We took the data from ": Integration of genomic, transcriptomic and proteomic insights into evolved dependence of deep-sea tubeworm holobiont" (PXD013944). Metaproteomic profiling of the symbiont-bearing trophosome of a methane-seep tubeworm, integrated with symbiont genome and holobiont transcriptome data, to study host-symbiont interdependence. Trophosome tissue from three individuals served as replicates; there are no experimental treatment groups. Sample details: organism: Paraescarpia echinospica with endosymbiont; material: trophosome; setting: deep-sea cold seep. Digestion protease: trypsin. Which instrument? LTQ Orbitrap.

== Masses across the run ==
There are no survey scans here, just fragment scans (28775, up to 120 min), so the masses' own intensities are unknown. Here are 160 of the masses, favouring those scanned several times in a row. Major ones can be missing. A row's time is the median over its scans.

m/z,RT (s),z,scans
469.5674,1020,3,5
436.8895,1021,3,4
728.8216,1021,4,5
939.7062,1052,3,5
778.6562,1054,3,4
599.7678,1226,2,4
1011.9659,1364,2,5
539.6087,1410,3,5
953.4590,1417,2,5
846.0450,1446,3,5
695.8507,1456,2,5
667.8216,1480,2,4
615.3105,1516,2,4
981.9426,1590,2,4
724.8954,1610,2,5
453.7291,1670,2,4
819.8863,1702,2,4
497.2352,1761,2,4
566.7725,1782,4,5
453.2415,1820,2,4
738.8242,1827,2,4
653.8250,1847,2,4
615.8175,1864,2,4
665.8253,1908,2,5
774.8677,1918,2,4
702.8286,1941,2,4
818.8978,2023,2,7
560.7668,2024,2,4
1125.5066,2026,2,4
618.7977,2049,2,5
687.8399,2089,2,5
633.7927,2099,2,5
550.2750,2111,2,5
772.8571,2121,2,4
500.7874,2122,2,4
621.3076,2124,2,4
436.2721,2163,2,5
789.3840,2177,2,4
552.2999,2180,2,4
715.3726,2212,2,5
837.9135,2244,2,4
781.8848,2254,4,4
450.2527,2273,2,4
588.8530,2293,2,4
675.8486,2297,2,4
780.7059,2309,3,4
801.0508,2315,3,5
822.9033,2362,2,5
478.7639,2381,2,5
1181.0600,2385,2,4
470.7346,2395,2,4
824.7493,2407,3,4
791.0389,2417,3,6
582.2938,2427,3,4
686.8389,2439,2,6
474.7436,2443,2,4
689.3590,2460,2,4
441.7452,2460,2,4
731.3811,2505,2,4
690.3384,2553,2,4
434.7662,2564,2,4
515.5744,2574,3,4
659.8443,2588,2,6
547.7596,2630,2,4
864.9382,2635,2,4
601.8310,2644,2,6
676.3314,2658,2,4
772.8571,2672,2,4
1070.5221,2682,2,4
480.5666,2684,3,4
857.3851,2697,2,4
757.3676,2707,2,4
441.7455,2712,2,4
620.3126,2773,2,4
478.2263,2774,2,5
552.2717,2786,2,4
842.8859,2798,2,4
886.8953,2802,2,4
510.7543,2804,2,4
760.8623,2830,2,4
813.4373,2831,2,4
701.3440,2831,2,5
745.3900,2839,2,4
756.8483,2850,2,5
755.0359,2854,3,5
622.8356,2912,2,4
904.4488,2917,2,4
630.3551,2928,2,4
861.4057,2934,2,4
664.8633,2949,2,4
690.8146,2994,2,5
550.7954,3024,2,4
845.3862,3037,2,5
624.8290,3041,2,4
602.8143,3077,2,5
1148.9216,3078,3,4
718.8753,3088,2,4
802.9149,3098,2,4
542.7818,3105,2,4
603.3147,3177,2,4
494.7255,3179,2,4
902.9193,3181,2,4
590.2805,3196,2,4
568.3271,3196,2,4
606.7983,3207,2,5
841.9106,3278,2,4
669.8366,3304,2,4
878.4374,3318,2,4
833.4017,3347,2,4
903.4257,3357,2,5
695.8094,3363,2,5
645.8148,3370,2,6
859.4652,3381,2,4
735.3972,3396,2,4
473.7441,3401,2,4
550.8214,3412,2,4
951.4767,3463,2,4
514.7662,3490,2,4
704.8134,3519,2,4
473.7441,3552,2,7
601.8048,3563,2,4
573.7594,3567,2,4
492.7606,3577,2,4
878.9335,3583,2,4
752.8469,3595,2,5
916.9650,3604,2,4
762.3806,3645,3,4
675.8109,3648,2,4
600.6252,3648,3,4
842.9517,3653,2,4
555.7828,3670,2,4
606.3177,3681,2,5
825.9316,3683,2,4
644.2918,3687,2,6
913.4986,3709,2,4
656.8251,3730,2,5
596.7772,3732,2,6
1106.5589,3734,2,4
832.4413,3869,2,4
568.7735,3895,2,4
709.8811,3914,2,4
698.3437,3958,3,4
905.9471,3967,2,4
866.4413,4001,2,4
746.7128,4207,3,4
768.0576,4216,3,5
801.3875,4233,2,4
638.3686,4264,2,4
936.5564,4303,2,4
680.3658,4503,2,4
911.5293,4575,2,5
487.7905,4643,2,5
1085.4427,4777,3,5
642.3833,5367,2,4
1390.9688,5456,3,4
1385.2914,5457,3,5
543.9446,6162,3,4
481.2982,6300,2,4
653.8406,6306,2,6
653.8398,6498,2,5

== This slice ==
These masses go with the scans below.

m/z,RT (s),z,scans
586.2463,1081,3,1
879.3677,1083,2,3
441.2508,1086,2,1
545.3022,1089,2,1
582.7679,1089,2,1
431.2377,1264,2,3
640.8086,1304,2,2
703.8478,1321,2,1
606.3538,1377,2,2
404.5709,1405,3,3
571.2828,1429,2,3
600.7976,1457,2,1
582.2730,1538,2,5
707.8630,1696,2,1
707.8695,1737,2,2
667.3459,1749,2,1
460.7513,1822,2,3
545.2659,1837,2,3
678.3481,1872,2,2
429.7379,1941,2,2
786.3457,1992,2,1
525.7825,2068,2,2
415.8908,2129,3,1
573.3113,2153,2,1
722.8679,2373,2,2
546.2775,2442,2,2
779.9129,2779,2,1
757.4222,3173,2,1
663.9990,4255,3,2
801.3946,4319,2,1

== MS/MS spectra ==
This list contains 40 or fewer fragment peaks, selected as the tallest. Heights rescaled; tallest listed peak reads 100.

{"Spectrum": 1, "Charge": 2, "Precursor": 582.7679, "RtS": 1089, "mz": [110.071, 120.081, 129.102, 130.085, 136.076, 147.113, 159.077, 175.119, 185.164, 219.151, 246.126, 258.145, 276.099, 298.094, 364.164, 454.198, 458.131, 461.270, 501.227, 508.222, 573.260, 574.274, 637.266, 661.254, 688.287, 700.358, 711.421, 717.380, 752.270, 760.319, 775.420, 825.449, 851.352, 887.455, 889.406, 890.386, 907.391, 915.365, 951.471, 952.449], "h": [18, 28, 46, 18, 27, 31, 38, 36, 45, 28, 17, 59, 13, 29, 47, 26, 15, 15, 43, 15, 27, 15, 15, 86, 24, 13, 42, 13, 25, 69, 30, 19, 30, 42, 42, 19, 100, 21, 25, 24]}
Hits: {"TGVFVC[+57.0215]HC[+57.0215]GK": "99%"}
Interpreted peaks: {"y1 +K": 147.113, "y3 +C[+57.0215]G": 364.164, "y4 +H": 501.227, "y5 +C[+57.0215]": 661.254, "y6 +V": 760.319, "y7 +F": 907.391, "y7²⁺": 454.198, "b2 +TG": 159.077, "b3 +V": 258.145, "y1-H2O": 129.102, "y1-NH3": 130.085, "int(C[+57.0215]H)": 298.094, "imm H": 110.071, "imm F": 120.081}

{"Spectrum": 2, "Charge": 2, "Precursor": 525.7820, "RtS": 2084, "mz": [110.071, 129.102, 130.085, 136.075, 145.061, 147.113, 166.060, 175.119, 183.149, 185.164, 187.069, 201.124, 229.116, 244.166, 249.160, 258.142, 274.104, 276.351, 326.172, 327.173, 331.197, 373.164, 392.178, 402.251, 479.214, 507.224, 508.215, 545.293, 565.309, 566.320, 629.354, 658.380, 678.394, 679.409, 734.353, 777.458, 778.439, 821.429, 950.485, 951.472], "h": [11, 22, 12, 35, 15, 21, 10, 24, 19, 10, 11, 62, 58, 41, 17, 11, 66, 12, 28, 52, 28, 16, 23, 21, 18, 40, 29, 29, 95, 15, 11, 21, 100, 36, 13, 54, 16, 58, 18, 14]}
Hits: {"VEYIDVSPK as its M+1 isotope": "99%"}
Interpreted peaks: {"y1 +K": 147.113, "y2 +P": 244.166, "y3 +S": 331.197, "y5 +DV": 545.293, "y6 +I": 658.380, "y8 +EY": 950.485, "b2 +VE": 229.116, "b3 +Y": 392.178, "y1-H2O": 129.102, "y1-NH3": 130.085, "a2": 201.124, "imm Y": 136.075}

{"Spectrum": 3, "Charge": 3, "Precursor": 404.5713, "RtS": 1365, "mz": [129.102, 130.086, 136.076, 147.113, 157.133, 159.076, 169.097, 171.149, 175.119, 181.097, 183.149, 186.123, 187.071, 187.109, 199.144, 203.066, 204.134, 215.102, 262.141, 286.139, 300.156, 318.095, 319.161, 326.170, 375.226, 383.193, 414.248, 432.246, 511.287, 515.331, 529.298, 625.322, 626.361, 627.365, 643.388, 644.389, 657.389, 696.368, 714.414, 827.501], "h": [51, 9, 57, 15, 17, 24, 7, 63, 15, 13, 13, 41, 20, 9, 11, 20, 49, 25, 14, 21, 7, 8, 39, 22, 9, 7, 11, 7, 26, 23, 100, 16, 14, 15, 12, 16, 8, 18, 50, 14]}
Hits: {"VVDALGKPIDGK": "99%"}
Interpreted peaks: {"y1 +K": 147.113, "y2 +G": 204.134, "y3 +D": 319.161, "y4 +I": 432.246, "y5 +P": 529.298, "y6 +K": 657.389, "y7 +G": 714.414, "y8 +L": 827.501, "y8²⁺": 414.248, "b2 +VV": 199.144, "y1-H2O": 129.102, "y1-NH3": 130.086, "y2-H2O": 186.123, "y2-NH3": 187.109, "y5-H2O": 511.287, "a2": 171.149, "int(DA-CO)": 159.076, "int(DA)": 187.071, "int(VD)": 215.102, "int(VDA)": 286.139, "int(DAL)": 300.156, "int(PID)": 326.170, "int(PIDG)": 383.193}

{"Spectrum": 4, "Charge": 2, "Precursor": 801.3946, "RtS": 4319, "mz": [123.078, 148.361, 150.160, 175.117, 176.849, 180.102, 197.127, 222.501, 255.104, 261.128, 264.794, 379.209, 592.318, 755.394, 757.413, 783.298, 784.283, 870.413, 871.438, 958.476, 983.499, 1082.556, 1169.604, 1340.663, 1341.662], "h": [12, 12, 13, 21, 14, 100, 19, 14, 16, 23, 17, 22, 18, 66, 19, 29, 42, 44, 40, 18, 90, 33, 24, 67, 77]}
Hits: {"LM[+15.9949]GNSVLDYNVFGR as its M+1 isotope": "99%"}
Interpreted peaks: {"y1 +R": 175.117, "y3 +FG": 379.209, "y5 +NV": 592.318, "y6 +Y": 755.394, "y7 +D": 870.413, "y8 +L": 983.499, "y9 +V": 1082.556, "y10 +S": 1169.604, "y12 +GN": 1340.663, "b2 +LM[+15.9949]": 261.128, "b2-CH4SO": 197.127, "y12 iso1": 1341.662}

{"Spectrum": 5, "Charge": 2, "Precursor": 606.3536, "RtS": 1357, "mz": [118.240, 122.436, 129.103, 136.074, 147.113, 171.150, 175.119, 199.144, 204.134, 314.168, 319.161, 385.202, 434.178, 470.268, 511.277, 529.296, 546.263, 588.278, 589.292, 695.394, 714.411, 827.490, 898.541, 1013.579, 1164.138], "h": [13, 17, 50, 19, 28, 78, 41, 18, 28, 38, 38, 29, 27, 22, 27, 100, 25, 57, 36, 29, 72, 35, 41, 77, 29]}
Same neutral mass as scan 3, at another charge and at about the same time. Recurring here: scan 3's b2, y1, y2, y3, y5, y7 and y8.
Hits: {"VVDALGKPIDGK": "99%"}
Interpreted peaks: {"y1 +K": 147.113, "y2 +G": 204.134, "y3 +D": 319.161, "y5 +PI": 529.296, "y7 +GK": 714.411, "y8 +L": 827.490, "y9 +A": 898.541, "y10 +D": 1013.579, "b2 +VV": 199.144, "b3 +D": 314.168, "b4 +A": 385.202, "y1-H2O": 129.103, "a2": 171.150}

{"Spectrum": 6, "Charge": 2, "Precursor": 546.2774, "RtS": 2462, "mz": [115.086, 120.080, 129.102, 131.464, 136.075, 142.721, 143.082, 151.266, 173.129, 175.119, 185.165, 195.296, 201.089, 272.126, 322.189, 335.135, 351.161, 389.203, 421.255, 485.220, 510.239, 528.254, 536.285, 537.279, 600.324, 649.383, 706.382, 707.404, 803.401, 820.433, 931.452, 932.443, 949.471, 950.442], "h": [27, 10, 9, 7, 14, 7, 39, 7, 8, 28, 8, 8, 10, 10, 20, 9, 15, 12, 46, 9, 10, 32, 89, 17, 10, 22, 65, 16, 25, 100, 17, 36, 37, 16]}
Hits: {"AAENGIDVFR": "98%"}
Interpreted peaks: {"y1 +R": 175.119, "y2 +F": 322.189, "y3 +V": 421.255, "y4 +D": 536.285, "y6 +GI": 706.382, "y7 +N": 820.433, "y8 +E": 949.471, "b2 +AA": 143.082, "b3 +E": 272.126, "y7-NH3": 803.401, "y8-NH3": 932.443, "a2": 115.086, "precursor-H2O²⁺": 537.279, "int(AE)": 201.089, "imm F": 120.080}

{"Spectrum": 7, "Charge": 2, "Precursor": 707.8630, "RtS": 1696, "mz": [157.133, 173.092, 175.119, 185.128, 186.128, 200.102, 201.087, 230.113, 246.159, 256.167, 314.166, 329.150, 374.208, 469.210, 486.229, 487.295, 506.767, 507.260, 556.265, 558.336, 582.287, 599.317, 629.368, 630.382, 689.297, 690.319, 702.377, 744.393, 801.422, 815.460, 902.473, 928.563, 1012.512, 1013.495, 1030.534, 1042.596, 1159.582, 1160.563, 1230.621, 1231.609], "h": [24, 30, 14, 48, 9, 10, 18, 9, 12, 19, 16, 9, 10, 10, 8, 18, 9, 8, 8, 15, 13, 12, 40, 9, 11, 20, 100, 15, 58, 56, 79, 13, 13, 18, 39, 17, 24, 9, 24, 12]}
Hits: {"ALAEQTGDAALQAR": "90%"}
Interpreted peaks: {"y1 +R": 175.119, "y2 +A": 246.159, "y3 +Q": 374.208, "y4 +L": 487.295, "y5 +A": 558.336, "y6 +A": 629.368, "y7 +D": 744.393, "y8 +G": 801.422, "y9 +T": 902.473, "y10 +Q": 1030.534, "y11 +E": 1159.582, "y12 +A": 1230.621, "b2 +AL": 185.128, "b3 +A": 256.167, "y10-H2O": 1012.512, "y10-NH3": 1013.495, "y10-H2O²⁺": 506.767, "y10-NH3²⁺": 507.260, "a2": 157.133, "int(AE-CO)": 173.092, "int(QA)": 200.102, "int(AE)": 201.087, "int(QT)": 230.113}

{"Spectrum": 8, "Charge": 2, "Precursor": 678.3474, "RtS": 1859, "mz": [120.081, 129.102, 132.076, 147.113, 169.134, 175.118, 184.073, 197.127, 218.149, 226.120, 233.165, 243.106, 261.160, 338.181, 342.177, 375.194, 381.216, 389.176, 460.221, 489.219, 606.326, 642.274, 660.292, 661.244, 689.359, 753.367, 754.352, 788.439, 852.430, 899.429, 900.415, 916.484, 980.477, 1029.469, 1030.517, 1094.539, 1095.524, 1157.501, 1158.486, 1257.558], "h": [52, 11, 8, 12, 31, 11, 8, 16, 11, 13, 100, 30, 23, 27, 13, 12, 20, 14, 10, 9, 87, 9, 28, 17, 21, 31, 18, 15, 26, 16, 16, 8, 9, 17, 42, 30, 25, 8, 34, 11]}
Hits: {"FINQVMPQYSK as its M+1 isotope": "99%"}
Interpreted peaks: {"y1 +K": 147.113, "y6": 753.367, "y7 +V": 852.430, "y8 +Q": 980.477, "y9 +N": 1094.539, "b2 +FI": 261.160, "y1-H2O": 129.102, "a2": 233.165, "int(NQV)": 342.177, "imm F": 120.081}

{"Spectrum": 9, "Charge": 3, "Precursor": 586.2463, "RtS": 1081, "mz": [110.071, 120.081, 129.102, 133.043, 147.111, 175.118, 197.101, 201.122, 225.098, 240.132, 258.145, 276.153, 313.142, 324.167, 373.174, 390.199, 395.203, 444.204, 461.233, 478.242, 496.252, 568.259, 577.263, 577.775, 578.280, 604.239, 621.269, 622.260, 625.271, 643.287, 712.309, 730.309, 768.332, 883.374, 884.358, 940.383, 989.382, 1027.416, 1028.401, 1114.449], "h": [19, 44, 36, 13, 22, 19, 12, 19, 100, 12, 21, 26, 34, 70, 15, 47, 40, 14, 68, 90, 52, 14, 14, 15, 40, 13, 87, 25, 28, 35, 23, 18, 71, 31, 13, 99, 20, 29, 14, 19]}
Hits: {"SHVATM[+15.9949]SSGDFC[+57.0215]ANEK": "99%"}
Interpreted peaks: {"y1 +K": 147.111, "y2 +E": 276.153, "y3 +N": 390.199, "y4 +A": 461.233, "y5 +C[+57.0215]": 621.269, "y6 +F": 768.332, "y7 +D": 883.374, "y8 +G": 940.383, "y9 +S": 1027.416, "y10 +S": 1114.449, "b2 +SH": 225.098, "b3 +V": 324.167, "b4 +A": 395.203, "b5 +T": 496.252, "b6 +M[+15.9949]": 643.287, "b7 +S": 730.309, "y1-H2O": 129.102, "y2-H2O": 258.145, "y3-NH3": 373.174, "y4-NH3": 444.204, "y5-NH3": 604.239, "b5-H2O": 478.242, "b6-H2O": 625.271, "b6-H2O²⁺": 313.142, "b7-H2O": 712.309, "a2": 197.101, "imm H": 110.071, "imm F": 120.081, "imm C(cam)": 133.043}

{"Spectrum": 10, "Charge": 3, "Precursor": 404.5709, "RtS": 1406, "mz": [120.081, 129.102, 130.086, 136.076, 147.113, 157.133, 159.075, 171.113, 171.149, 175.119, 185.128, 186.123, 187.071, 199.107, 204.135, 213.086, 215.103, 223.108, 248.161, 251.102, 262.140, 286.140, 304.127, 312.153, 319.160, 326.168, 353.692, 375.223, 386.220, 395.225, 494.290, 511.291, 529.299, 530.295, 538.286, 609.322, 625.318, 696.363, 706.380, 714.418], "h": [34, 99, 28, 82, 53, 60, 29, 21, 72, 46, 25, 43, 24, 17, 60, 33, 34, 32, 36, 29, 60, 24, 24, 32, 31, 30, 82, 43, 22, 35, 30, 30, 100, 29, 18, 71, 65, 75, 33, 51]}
Same precursor as scan 3. Recurring here: that scan's y1, y2, y3, y5 and y7.
Hits: {"VVDALGKPIDGK": "90%"}
Interpreted peaks: {"y1 +K": 147.113, "y2 +G": 204.135, "y3 +D": 319.160, "y5 +PI": 529.299, "y7 +GK": 714.418, "y1-H2O": 129.102, "y1-NH3": 130.086, "y2-H2O": 186.123, "y5-H2O": 511.291, "a2": 171.149, "int(VDA)": 286.140}

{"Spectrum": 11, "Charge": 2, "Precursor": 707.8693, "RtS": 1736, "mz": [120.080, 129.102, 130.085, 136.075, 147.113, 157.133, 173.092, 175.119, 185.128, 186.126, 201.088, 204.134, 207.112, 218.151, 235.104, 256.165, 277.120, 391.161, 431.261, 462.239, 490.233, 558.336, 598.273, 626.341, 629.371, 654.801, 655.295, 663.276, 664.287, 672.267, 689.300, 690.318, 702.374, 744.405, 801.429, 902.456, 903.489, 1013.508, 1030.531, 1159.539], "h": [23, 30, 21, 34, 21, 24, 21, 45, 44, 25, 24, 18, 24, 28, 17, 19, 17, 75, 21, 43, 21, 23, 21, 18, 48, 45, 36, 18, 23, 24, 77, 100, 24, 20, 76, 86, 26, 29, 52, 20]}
The same precursor as scan 7. Shared peaks include that scan's b3, y1, y5, y6, y7, y8, y9 and y10.
Hits: {"ALAEQTGDAALQAR": "99%"}
Interpreted peaks: {"y1 +R": 175.119, "y5": 558.336, "y6 +A": 629.371, "y7 +D": 744.405, "y8 +G": 801.429, "y9 +T": 902.456, "y10 +Q": 1030.531, "b2 +AL": 185.128, "b3 +A": 256.165, "y10-NH3": 1013.508, "a2": 157.133}

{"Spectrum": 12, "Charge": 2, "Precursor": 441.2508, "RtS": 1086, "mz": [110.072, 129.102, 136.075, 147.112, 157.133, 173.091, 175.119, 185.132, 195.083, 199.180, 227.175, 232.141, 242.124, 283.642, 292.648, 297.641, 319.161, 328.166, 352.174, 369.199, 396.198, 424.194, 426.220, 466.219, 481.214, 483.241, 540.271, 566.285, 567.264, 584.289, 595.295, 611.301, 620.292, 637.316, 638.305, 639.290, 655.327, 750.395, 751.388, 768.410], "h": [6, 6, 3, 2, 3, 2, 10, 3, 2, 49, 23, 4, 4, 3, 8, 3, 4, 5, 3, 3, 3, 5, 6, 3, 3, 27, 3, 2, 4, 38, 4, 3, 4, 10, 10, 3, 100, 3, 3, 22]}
Hits: {"ILATGGHGR": "99%"}
Interpreted peaks: {"y1 +R": 175.119, "y2 +G": 232.141, "y3 +H": 369.199, "y4 +G": 426.220, "y5 +G": 483.241, "y5²⁺": 242.124, "y6 +T": 584.289, "y6²⁺": 292.648, "y7 +A": 655.327, "y7²⁺": 328.166, "y8 +L": 768.410, "b2 +IL": 227.175, "y3-NH3": 352.174, "y5-NH3": 466.219, "y6-NH3": 567.264, "y6-H2O²⁺": 283.642, "y7-H2O": 637.316, "y7-NH3": 638.305, "y7-H2O²⁺": 319.161, "y8-H2O": 750.395, "y8-NH3": 751.388, "a2": 199.180, "int(AT)": 173.091, "imm H": 110.072}

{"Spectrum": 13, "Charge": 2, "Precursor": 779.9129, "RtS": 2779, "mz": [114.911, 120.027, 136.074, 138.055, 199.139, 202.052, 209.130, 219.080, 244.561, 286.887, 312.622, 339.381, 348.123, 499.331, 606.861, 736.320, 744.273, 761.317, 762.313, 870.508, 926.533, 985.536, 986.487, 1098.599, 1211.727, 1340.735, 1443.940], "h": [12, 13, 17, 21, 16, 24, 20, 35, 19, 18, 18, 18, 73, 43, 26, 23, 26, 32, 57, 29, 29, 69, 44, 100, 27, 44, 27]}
Hits: {"AM[+15.9949]EIIDELEPVKR": "99%"}
Interpreted peaks: {"y4": 499.331, "y7 +ELE": 870.508, "y8 +D": 985.536, "y9 +I": 1098.599, "y11 +EI": 1340.735, "b2 +AM[+15.9949]": 219.080, "b3 +E": 348.123}

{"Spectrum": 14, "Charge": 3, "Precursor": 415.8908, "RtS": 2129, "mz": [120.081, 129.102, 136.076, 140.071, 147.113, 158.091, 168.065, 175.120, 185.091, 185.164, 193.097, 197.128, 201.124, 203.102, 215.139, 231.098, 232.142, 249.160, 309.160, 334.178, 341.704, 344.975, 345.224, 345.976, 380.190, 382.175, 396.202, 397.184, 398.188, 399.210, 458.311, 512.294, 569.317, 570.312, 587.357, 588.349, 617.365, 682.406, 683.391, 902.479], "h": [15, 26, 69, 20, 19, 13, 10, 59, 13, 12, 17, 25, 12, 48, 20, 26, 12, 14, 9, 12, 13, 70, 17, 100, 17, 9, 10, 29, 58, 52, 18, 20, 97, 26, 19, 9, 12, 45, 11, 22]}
Hits: {"TELGYLGISHR": "99%"}
Interpreted peaks: {"y1 +R": 175.120, "y3 +SH": 399.210, "y4 +I": 512.294, "y5 +G": 569.317, "y6 +L": 682.406, "y6²⁺": 341.704, "y8 +GY": 902.479, "b2 +TE": 231.098, "y1-NH3": 158.091, "a2": 203.102, "int(IS)": 201.124, "int(LGY)": 334.178, "imm Y": 136.076}

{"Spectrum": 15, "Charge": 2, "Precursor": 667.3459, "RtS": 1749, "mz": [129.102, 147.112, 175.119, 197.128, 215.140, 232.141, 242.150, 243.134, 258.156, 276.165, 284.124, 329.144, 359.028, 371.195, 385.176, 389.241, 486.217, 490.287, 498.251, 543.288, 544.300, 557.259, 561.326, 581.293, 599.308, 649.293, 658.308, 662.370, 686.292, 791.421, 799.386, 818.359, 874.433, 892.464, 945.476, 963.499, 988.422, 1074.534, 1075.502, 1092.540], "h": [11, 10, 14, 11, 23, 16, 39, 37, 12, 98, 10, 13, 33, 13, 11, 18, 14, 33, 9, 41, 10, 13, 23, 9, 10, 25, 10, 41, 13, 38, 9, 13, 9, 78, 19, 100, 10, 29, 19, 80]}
Hits: {"GAIQ[+0.9840]ATETATIEK": "99%"}
Interpreted peaks: {"y1 +K": 147.112, "y3 +IE": 389.241, "y4 +T": 490.287, "y5 +A": 561.326, "y6 +T": 662.370, "y7 +E": 791.421, "y8 +T": 892.464, "y9 +A": 963.499, "y10 +Q[+0.9840]": 1092.540, "b3 +GAI": 242.150, "b4 +Q[+0.9840]": 371.195, "b6 +AT": 543.288, "y1-H2O": 129.102, "y5-NH3": 544.300, "y9-H2O": 945.476, "y10-H2O": 1074.534, "y10-NH3": 1075.502, "int(TI-H2O)": 197.128, "int(TI)": 215.140, "int(IQ[+0.9840])": 243.134}

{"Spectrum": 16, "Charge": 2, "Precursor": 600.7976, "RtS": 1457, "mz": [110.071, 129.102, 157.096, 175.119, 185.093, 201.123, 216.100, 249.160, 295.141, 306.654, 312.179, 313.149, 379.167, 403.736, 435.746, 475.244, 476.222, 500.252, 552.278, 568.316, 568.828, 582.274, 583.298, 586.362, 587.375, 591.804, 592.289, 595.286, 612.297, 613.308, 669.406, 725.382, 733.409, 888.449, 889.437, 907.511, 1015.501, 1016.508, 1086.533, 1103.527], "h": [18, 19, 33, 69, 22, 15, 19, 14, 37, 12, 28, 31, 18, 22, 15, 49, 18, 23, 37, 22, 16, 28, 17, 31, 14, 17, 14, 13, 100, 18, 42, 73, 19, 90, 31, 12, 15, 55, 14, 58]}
Hits: {"PSQYLHYHR": "99%"}
Interpreted peaks: {"y1 +R": 175.119, "y2 +H": 312.179, "y3 +Y": 475.244, "y4 +H": 612.297, "y4²⁺": 306.654, "y5 +L": 725.382, "y6 +Y": 888.449, "y7 +Q": 1016.508, "y8 +S": 1103.527, "y8²⁺": 552.278, "b2 +PS": 185.093, "b3 +Q": 313.149, "b4 +Y": 476.222, "b7 +LHY": 889.437, "y7-NH3²⁺": 500.252, "y8-NH3": 1086.533, "b3-H2O": 295.141, "a2": 157.096, "precursor-H2O²⁺": 591.804, "precursor-NH3²⁺": 592.289, "int(SQ)": 216.100, "imm H": 110.071}

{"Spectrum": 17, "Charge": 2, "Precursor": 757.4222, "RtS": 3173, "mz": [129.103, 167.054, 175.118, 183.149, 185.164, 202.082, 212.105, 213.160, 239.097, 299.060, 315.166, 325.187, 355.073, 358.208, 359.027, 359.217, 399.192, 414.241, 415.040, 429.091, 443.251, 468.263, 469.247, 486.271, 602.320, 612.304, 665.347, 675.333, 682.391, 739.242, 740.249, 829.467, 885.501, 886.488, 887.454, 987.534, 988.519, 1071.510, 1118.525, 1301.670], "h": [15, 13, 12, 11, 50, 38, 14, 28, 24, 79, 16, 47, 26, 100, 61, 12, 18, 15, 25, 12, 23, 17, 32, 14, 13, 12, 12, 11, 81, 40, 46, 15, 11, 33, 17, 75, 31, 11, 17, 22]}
Hits: {"LVSNITGFPVQPNK": "99%"}
Interpreted peaks: {"y3 +PNK": 358.208, "y4 +Q": 486.271, "y6 +PV": 682.391, "y7 +F": 829.467, "y8 +G": 886.488, "y9 +T": 987.534, "y12 +SNI": 1301.670, "b2 +LV": 213.160, "b4 +SN": 414.241, "y1-H2O": 129.103, "y4-H2O": 468.263, "y4-NH3": 469.247, "a2": 185.164, "int(SN)": 202.082, "int(PN)": 212.105, "int(PVQ)": 325.187}

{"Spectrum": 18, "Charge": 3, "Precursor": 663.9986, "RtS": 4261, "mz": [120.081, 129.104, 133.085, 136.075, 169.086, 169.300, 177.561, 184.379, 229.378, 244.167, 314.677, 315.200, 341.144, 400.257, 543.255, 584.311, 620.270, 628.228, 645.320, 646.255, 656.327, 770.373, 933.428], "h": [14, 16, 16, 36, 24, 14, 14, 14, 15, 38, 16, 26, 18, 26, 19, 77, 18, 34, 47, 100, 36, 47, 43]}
Hits: {"VEQADLLSSIYGEPGDAPK as its M+1 isotope": "90%"}
Interpreted peaks: {"y2 +PK": 244.167, "y3 +A": 315.200, "y6 +PGD": 584.311, "y8 +GE": 770.373, "y9 +Y": 933.428, "b6": 656.327, "y1-H2O": 129.104, "int(GEPG)": 341.144, "imm Y": 136.075}

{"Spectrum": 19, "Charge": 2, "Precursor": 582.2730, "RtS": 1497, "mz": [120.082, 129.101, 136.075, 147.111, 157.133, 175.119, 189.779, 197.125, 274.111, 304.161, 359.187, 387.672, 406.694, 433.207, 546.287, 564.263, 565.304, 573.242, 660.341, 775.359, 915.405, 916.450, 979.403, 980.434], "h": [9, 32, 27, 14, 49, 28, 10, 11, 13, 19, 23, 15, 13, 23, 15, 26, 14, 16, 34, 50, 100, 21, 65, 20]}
Hits: {"ALGM[+15.9949]DNIEER": "99%"}
Interpreted peaks: {"y1 +R": 175.119, "y2 +E": 304.161, "y3 +E": 433.207, "y4 +I": 546.287, "y5 +N": 660.341, "y6 +D": 775.359, "y8 +GM[+15.9949]": 979.403, "a2": 157.133}

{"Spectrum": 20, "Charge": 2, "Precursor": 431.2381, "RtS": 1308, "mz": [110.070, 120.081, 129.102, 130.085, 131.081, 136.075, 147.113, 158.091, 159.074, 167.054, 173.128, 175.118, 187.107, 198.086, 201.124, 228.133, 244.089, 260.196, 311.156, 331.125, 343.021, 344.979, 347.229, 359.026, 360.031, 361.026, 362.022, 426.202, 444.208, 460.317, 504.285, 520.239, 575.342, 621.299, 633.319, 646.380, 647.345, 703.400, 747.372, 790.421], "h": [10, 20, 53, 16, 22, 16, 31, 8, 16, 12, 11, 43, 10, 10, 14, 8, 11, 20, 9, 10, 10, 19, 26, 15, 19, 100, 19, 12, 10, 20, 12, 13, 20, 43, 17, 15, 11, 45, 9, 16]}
Hits: {"ASGADISIK": "99%"}
Interpreted peaks: {"y1 +K": 147.113, "y2 +I": 260.196, "y3 +S": 347.229, "y4 +I": 460.317, "y5 +D": 575.342, "y6 +A": 646.380, "y7 +G": 703.400, "y8 +S": 790.421, "b2 +AS": 159.074, "y1-H2O": 129.102, "y1-NH3": 130.085, "b3-H2O": 198.086, "a2": 131.081, "int(SGAD)": 331.125}

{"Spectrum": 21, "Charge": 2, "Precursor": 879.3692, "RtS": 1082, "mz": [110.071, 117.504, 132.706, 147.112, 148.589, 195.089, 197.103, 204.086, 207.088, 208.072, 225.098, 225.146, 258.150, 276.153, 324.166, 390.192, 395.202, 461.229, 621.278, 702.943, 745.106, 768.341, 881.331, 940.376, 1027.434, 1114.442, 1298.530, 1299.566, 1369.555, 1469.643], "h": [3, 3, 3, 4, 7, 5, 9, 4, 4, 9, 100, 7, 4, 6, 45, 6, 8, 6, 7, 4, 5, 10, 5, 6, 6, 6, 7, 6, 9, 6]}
Hits: {"SHVATM[+15.9949]SSGDFC[+57.0215]ANEK as its M+1 isotope": "99%"}
Interpreted peaks: {"y1 +K": 147.112, "y2 +E": 276.153, "y3 +N": 390.192, "y4 +A": 461.229, "y6 +FC[+57.0215]": 768.341, "y8 +GD": 940.376, "y10 +SS": 1114.442, "b2 +SH": 225.098, "b3 +V": 324.166, "b4 +A": 395.202, "y2-H2O": 258.150, "y12-CH4SO": 1298.530, "y13-CH4SO": 1369.555, "b2-H2O": 207.088, "a2": 197.103, "imm H": 110.071}

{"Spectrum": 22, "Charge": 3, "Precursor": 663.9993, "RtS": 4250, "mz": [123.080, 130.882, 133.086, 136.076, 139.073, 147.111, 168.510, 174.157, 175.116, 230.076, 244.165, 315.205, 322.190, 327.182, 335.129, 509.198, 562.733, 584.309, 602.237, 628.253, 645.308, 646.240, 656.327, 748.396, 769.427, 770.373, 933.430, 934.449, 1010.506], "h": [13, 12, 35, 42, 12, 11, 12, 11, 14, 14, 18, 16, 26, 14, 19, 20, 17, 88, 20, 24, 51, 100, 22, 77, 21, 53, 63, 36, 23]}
Hits: {"VEQADLLSSIYGEPGDAPK as its M+1 isotope": "90%"}
Interpreted peaks: {"y1 +K": 147.111, "y2 +P": 244.165, "y3 +A": 315.205, "y6 +PGD": 584.309, "y8 +GE": 770.373, "y9 +Y": 933.430, "b6": 656.327, "imm Y": 136.076}

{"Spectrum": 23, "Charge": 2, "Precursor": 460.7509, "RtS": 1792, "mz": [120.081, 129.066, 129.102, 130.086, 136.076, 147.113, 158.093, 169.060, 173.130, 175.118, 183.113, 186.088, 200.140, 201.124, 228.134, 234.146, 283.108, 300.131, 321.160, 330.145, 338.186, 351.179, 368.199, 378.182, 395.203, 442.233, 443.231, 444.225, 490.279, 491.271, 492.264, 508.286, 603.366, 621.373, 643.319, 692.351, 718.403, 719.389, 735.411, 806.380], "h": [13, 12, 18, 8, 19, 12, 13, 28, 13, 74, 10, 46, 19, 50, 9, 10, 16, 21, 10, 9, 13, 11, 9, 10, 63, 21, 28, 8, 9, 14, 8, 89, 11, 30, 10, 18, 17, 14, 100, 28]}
Hits: {"GQNILGYR": "99%"}
Interpreted peaks: {"y1 +R": 175.118, "y2 +Y": 338.186, "y3 +G": 395.203, "y4 +L": 508.286, "y5 +I": 621.373, "y6 +N": 735.411, "b2 +GQ": 186.088, "b3 +N": 300.131, "y2-NH3": 321.160, "y3-NH3": 378.182, "y4-H2O": 490.279, "y4-NH3": 491.271, "b2-NH3": 169.060, "b3-NH3": 283.108, "a2": 158.093, "int(NI-CO)": 200.140, "int(NI)": 228.134, "imm Y": 136.076}

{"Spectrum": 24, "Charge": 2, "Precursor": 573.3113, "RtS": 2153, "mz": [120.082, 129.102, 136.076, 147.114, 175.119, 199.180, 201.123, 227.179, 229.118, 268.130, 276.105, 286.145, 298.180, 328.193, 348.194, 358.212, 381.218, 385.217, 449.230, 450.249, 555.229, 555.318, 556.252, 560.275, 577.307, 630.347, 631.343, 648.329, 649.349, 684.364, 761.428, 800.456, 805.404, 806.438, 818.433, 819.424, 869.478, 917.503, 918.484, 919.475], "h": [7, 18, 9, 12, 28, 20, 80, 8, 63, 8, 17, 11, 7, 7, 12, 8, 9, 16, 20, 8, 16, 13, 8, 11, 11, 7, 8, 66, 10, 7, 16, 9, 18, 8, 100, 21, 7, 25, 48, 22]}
Hits: {"DIVGIAQTGSGK": "99%"}
Interpreted peaks: {"y1 +K": 147.114, "y4 +GSG": 348.194, "y5 +T": 449.230, "y7 +AQ": 648.329, "y8 +I": 761.428, "y8²⁺": 381.218, "y9 +G": 818.433, "y10 +V": 917.503, "b2 +DI": 229.118, "b3 +V": 328.193, "y1-H2O": 129.102, "y6-NH3": 560.275, "y10-H2O²⁺": 450.249, "a2": 201.123}

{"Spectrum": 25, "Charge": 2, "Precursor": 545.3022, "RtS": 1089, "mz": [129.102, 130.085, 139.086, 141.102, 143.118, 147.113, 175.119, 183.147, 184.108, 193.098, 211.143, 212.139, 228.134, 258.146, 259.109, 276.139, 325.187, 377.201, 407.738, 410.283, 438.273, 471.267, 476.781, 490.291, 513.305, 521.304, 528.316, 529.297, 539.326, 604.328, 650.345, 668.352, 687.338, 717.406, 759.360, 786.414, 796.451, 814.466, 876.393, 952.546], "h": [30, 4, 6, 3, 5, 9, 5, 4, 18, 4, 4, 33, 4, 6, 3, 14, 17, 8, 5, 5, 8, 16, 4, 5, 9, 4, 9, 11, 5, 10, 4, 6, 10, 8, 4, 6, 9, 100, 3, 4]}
Hits: {"M[+15.9949]KPLNLTEK": "99%"}
Interpreted peaks: {"y1 +K": 147.113, "y3 +TE": 377.201, "y4 +L": 490.291, "y5 +N": 604.328, "y6 +L": 717.406, "y7 +P": 814.466, "y7²⁺": 407.738, "b2 +M[+15.9949]K": 276.139, "y1-H2O": 129.102, "y1-NH3": 130.085, "y2-H2O": 258.146, "b2-CH4SO": 212.139, "b2-NH3": 259.109, "b7-H2O": 796.451, "precursor-CH4SO²⁺": 513.305, "int(PL-CO)": 183.147, "int(PL)": 211.143, "int(LN)": 228.134, "int(PLN)": 325.187, "int(PLNL)": 438.273}

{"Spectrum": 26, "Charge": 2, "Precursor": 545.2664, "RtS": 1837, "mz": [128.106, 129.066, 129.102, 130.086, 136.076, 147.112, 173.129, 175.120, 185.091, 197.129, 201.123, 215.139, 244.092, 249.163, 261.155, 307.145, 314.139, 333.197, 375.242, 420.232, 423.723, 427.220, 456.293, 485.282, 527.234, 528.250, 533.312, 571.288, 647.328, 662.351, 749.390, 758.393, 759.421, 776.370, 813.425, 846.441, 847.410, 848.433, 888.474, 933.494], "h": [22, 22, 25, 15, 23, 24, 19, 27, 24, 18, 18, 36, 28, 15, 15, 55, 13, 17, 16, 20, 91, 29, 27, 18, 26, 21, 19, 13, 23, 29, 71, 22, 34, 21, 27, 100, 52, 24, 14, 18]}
Hits: {"AGDPSELIC[+57.0215]K": "99%"}
Interpreted peaks: {"y1 +K": 147.112, "y2 +C[+57.0215]": 307.145, "y3 +I": 420.232, "y4 +L": 533.312, "y5 +E": 662.351, "y6 +S": 749.390, "y7 +P": 846.441, "y7²⁺": 423.723, "b2 +AG": 129.066, "b3 +D": 244.092, "y1-H2O": 129.102, "y1-NH3": 130.086, "int(PS)": 185.091, "int(PSEL)": 427.220}

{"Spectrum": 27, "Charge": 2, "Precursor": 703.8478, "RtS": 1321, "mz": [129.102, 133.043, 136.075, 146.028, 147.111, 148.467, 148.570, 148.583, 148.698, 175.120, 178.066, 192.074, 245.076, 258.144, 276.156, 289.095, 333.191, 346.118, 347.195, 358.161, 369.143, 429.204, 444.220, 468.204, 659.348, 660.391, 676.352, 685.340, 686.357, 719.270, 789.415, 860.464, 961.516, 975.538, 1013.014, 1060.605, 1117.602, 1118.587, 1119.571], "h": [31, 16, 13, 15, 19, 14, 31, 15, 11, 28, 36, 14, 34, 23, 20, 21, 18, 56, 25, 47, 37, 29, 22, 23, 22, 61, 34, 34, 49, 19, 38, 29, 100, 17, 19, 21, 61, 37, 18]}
Hits: {"C[+57.0215]QGVTAINTQTGR as its M+1 isotope": "99%"}
Interpreted peaks: {"y1 +R": 175.120, "y3 +TG": 333.191, "y6 +NTQ": 676.352, "y7 +I": 789.415, "y8 +A": 860.464, "y9 +T": 961.516, "y11 +GV": 1117.602, "b2 +C[+57.0215]Q": 289.095, "b3 +G": 346.118, "y4-NH3": 444.220, "a1": 133.043, "int(GVT)": 258.144}

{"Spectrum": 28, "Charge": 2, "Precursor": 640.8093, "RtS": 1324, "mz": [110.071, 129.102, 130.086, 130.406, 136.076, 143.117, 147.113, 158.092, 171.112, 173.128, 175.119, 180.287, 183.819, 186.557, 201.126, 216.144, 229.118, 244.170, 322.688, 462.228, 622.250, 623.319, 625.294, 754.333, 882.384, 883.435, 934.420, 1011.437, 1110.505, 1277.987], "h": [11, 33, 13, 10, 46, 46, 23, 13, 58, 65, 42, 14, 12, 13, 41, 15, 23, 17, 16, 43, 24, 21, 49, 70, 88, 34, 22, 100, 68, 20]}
Hits: {"AVVEQEYSAER": "99%"}
Interpreted peaks: {"y1 +R": 175.119, "y4 +SAE": 462.228, "y5 +Y": 625.294, "y6 +E": 754.333, "y7 +Q": 882.384, "y8 +E": 1011.437, "y9 +V": 1110.505, "b2 +AV": 171.112, "y1-NH3": 158.092, "a2": 143.117, "int(VE)": 229.118, "imm Y": 136.076}

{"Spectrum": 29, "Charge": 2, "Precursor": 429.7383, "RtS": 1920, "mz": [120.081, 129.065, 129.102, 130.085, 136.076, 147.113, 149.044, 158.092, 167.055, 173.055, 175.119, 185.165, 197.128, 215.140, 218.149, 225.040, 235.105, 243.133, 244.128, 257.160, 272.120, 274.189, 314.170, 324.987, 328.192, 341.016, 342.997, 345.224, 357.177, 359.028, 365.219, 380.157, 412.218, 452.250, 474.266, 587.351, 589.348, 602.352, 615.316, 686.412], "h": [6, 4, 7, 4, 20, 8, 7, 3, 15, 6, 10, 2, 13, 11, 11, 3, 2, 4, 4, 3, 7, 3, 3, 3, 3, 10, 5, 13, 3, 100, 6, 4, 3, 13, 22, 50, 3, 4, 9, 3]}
Hits: {"DGVLEAVR": "99%"}
Interpreted peaks: {"y1 +R": 175.119, "y2 +V": 274.189, "y3 +A": 345.224, "y4 +E": 474.266, "y5 +L": 587.351, "y6 +V": 686.412, "b2 +DG": 173.055, "y1-NH3": 158.092, "y2-NH3": 257.160, "a3": 244.128, "int(LEA)": 314.170}

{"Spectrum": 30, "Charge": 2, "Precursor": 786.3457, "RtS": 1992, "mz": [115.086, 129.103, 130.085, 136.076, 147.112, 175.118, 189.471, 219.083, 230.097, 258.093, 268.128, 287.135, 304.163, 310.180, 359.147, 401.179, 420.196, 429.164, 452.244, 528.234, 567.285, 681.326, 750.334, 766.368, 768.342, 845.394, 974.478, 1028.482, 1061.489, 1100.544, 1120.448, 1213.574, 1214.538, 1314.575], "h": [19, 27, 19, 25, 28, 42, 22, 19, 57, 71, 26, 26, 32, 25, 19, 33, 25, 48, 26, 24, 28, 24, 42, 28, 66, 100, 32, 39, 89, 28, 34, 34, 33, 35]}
Hits: {"PC[+57.0215]TNAFDAQDAAYK": "99%"}
Interpreted peaks: {"y1 +K": 147.112, "y2 +Y": 310.180, "y4 +AA": 452.244, "y5 +D": 567.285, "y7 +AQ": 766.368, "y9 +FD": 1028.482, "y11 +NA": 1213.574, "b2 +PC[+57.0215]": 258.093, "b3 +T": 359.147, "b10": 1120.448, "y1-H2O": 129.103, "y1-NH3": 130.085, "a2": 230.097, "int(TNA)": 287.135, "imm Y": 136.076}

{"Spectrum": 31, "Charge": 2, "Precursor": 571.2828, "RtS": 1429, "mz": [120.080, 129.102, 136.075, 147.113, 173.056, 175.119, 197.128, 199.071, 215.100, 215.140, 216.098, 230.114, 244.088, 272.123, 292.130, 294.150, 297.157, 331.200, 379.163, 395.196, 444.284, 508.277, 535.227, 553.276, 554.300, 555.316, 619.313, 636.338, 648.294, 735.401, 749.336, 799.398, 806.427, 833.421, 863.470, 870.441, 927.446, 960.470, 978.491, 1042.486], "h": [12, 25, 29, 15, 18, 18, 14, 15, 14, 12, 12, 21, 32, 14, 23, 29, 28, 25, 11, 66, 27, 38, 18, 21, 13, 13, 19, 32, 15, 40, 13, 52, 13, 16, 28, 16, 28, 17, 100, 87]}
Hits: {"VN[+0.9840]GAYQITM[+15.9949]K": "99%"}
Interpreted peaks: {"y1 +K": 147.113, "y2 +M[+15.9949]": 294.150, "y3 +T": 395.196, "y4 +I": 508.277, "y5 +Q": 636.338, "y6 +Y": 799.398, "y7 +A": 870.441, "y8 +G": 927.446, "y9 +N[+0.9840]": 1042.486, "b2 +VN[+0.9840]": 215.100, "b3 +G": 272.123, "y1-H2O": 129.102, "y4-CH4SO": 444.284, "y5-NH3": 619.313, "y6-CH4SO": 735.401, "y9-CH4SO": 978.491, "int(N[+0.9840]G)": 173.056, "int(IT-H2O)": 197.128, "int(IT)": 215.140, "int(YQ)": 292.130, "imm Y": 136.075}

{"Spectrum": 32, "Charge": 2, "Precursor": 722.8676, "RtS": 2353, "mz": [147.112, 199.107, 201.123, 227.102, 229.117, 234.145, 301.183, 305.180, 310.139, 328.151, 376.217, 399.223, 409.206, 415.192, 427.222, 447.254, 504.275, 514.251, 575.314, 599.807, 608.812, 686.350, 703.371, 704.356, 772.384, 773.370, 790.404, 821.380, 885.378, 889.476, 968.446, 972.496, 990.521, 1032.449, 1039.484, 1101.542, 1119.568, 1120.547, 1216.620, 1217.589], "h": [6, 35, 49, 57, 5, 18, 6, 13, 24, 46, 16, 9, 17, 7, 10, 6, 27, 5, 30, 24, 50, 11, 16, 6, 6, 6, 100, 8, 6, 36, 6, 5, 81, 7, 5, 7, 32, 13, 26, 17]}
Hits: {"DIPETVSQAGAAASK": "99%"}
Interpreted peaks: {"y1 +K": 147.112, "y2 +S": 234.145, "y3 +A": 305.180, "y4 +A": 376.217, "y5 +A": 447.254, "y6 +G": 504.275, "y7 +A": 575.314, "y8 +Q": 703.371, "y9 +S": 790.404, "y10 +V": 889.476, "y11 +T": 990.521, "y12 +E": 1119.568, "y13 +P": 1216.620, "y13²⁺": 608.812, "b2 +DI": 229.117, "y8-NH3": 686.350, "y9-H2O": 772.384, "y9-NH3": 773.370, "y11-H2O": 972.496, "y12-H2O": 1101.542, "y13-H2O²⁺": 599.807, "a2": 201.123, "int(PE-CO)": 199.107, "int(PE)": 227.102, "int(PET-H2O)": 310.139, "int(PET)": 328.151, "int(PETV)": 427.222, "int(PETVS)": 514.251}

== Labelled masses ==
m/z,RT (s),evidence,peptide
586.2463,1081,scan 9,SHVATM[+15.9949]SSGDFC[+57.0215]ANEK
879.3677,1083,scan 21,SHVATM[+15.9949]SSGDFC[+57.0215]ANEK as its M+1 isotope
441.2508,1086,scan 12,ILATGGHGR
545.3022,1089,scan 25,M[+15.9949]KPLNLTEK
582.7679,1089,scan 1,TGVFVC[+57.0215]HC[+57.0215]GK
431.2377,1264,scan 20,ASGADISIK
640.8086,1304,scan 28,AVVEQEYSAER
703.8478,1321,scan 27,C[+57.0215]QGVTAINTQTGR as its M+1 isotope
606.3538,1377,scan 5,VVDALGKPIDGK
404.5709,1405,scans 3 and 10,VVDALGKPIDGK
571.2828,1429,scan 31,VN[+0.9840]GAYQITM[+15.9949]K
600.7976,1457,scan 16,PSQYLHYHR
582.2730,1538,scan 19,ALGM[+15.9949]DNIEER
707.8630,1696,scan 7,ALAEQTGDAALQAR
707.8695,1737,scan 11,ALAEQTGDAALQAR
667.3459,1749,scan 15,GAIQ[+0.9840]ATETATIEK
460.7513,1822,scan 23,GQNILGYR
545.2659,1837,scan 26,AGDPSELIC[+57.0215]K
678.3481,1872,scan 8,FINQVMPQYSK as its M+1 isotope
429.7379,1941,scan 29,DGVLEAVR
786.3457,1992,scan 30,PC[+57.0215]TNAFDAQDAAYK
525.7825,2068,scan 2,VEYIDVSPK as its M+1 isotope
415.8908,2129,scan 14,TELGYLGISHR
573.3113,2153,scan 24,DIVGIAQTGSGK
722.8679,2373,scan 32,DIPETVSQAGAAASK
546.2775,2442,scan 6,AAENGIDVFR
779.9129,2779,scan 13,AM[+15.9949]EIIDELEPVKR
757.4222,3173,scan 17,LVSNITGFPVQPNK
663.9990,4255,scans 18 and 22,VEQADLLSSIYGEPGDAPK as its M+1 isotope
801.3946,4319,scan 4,LM[+15.9949]GNSVLDYNVFGR as its M+1 isotope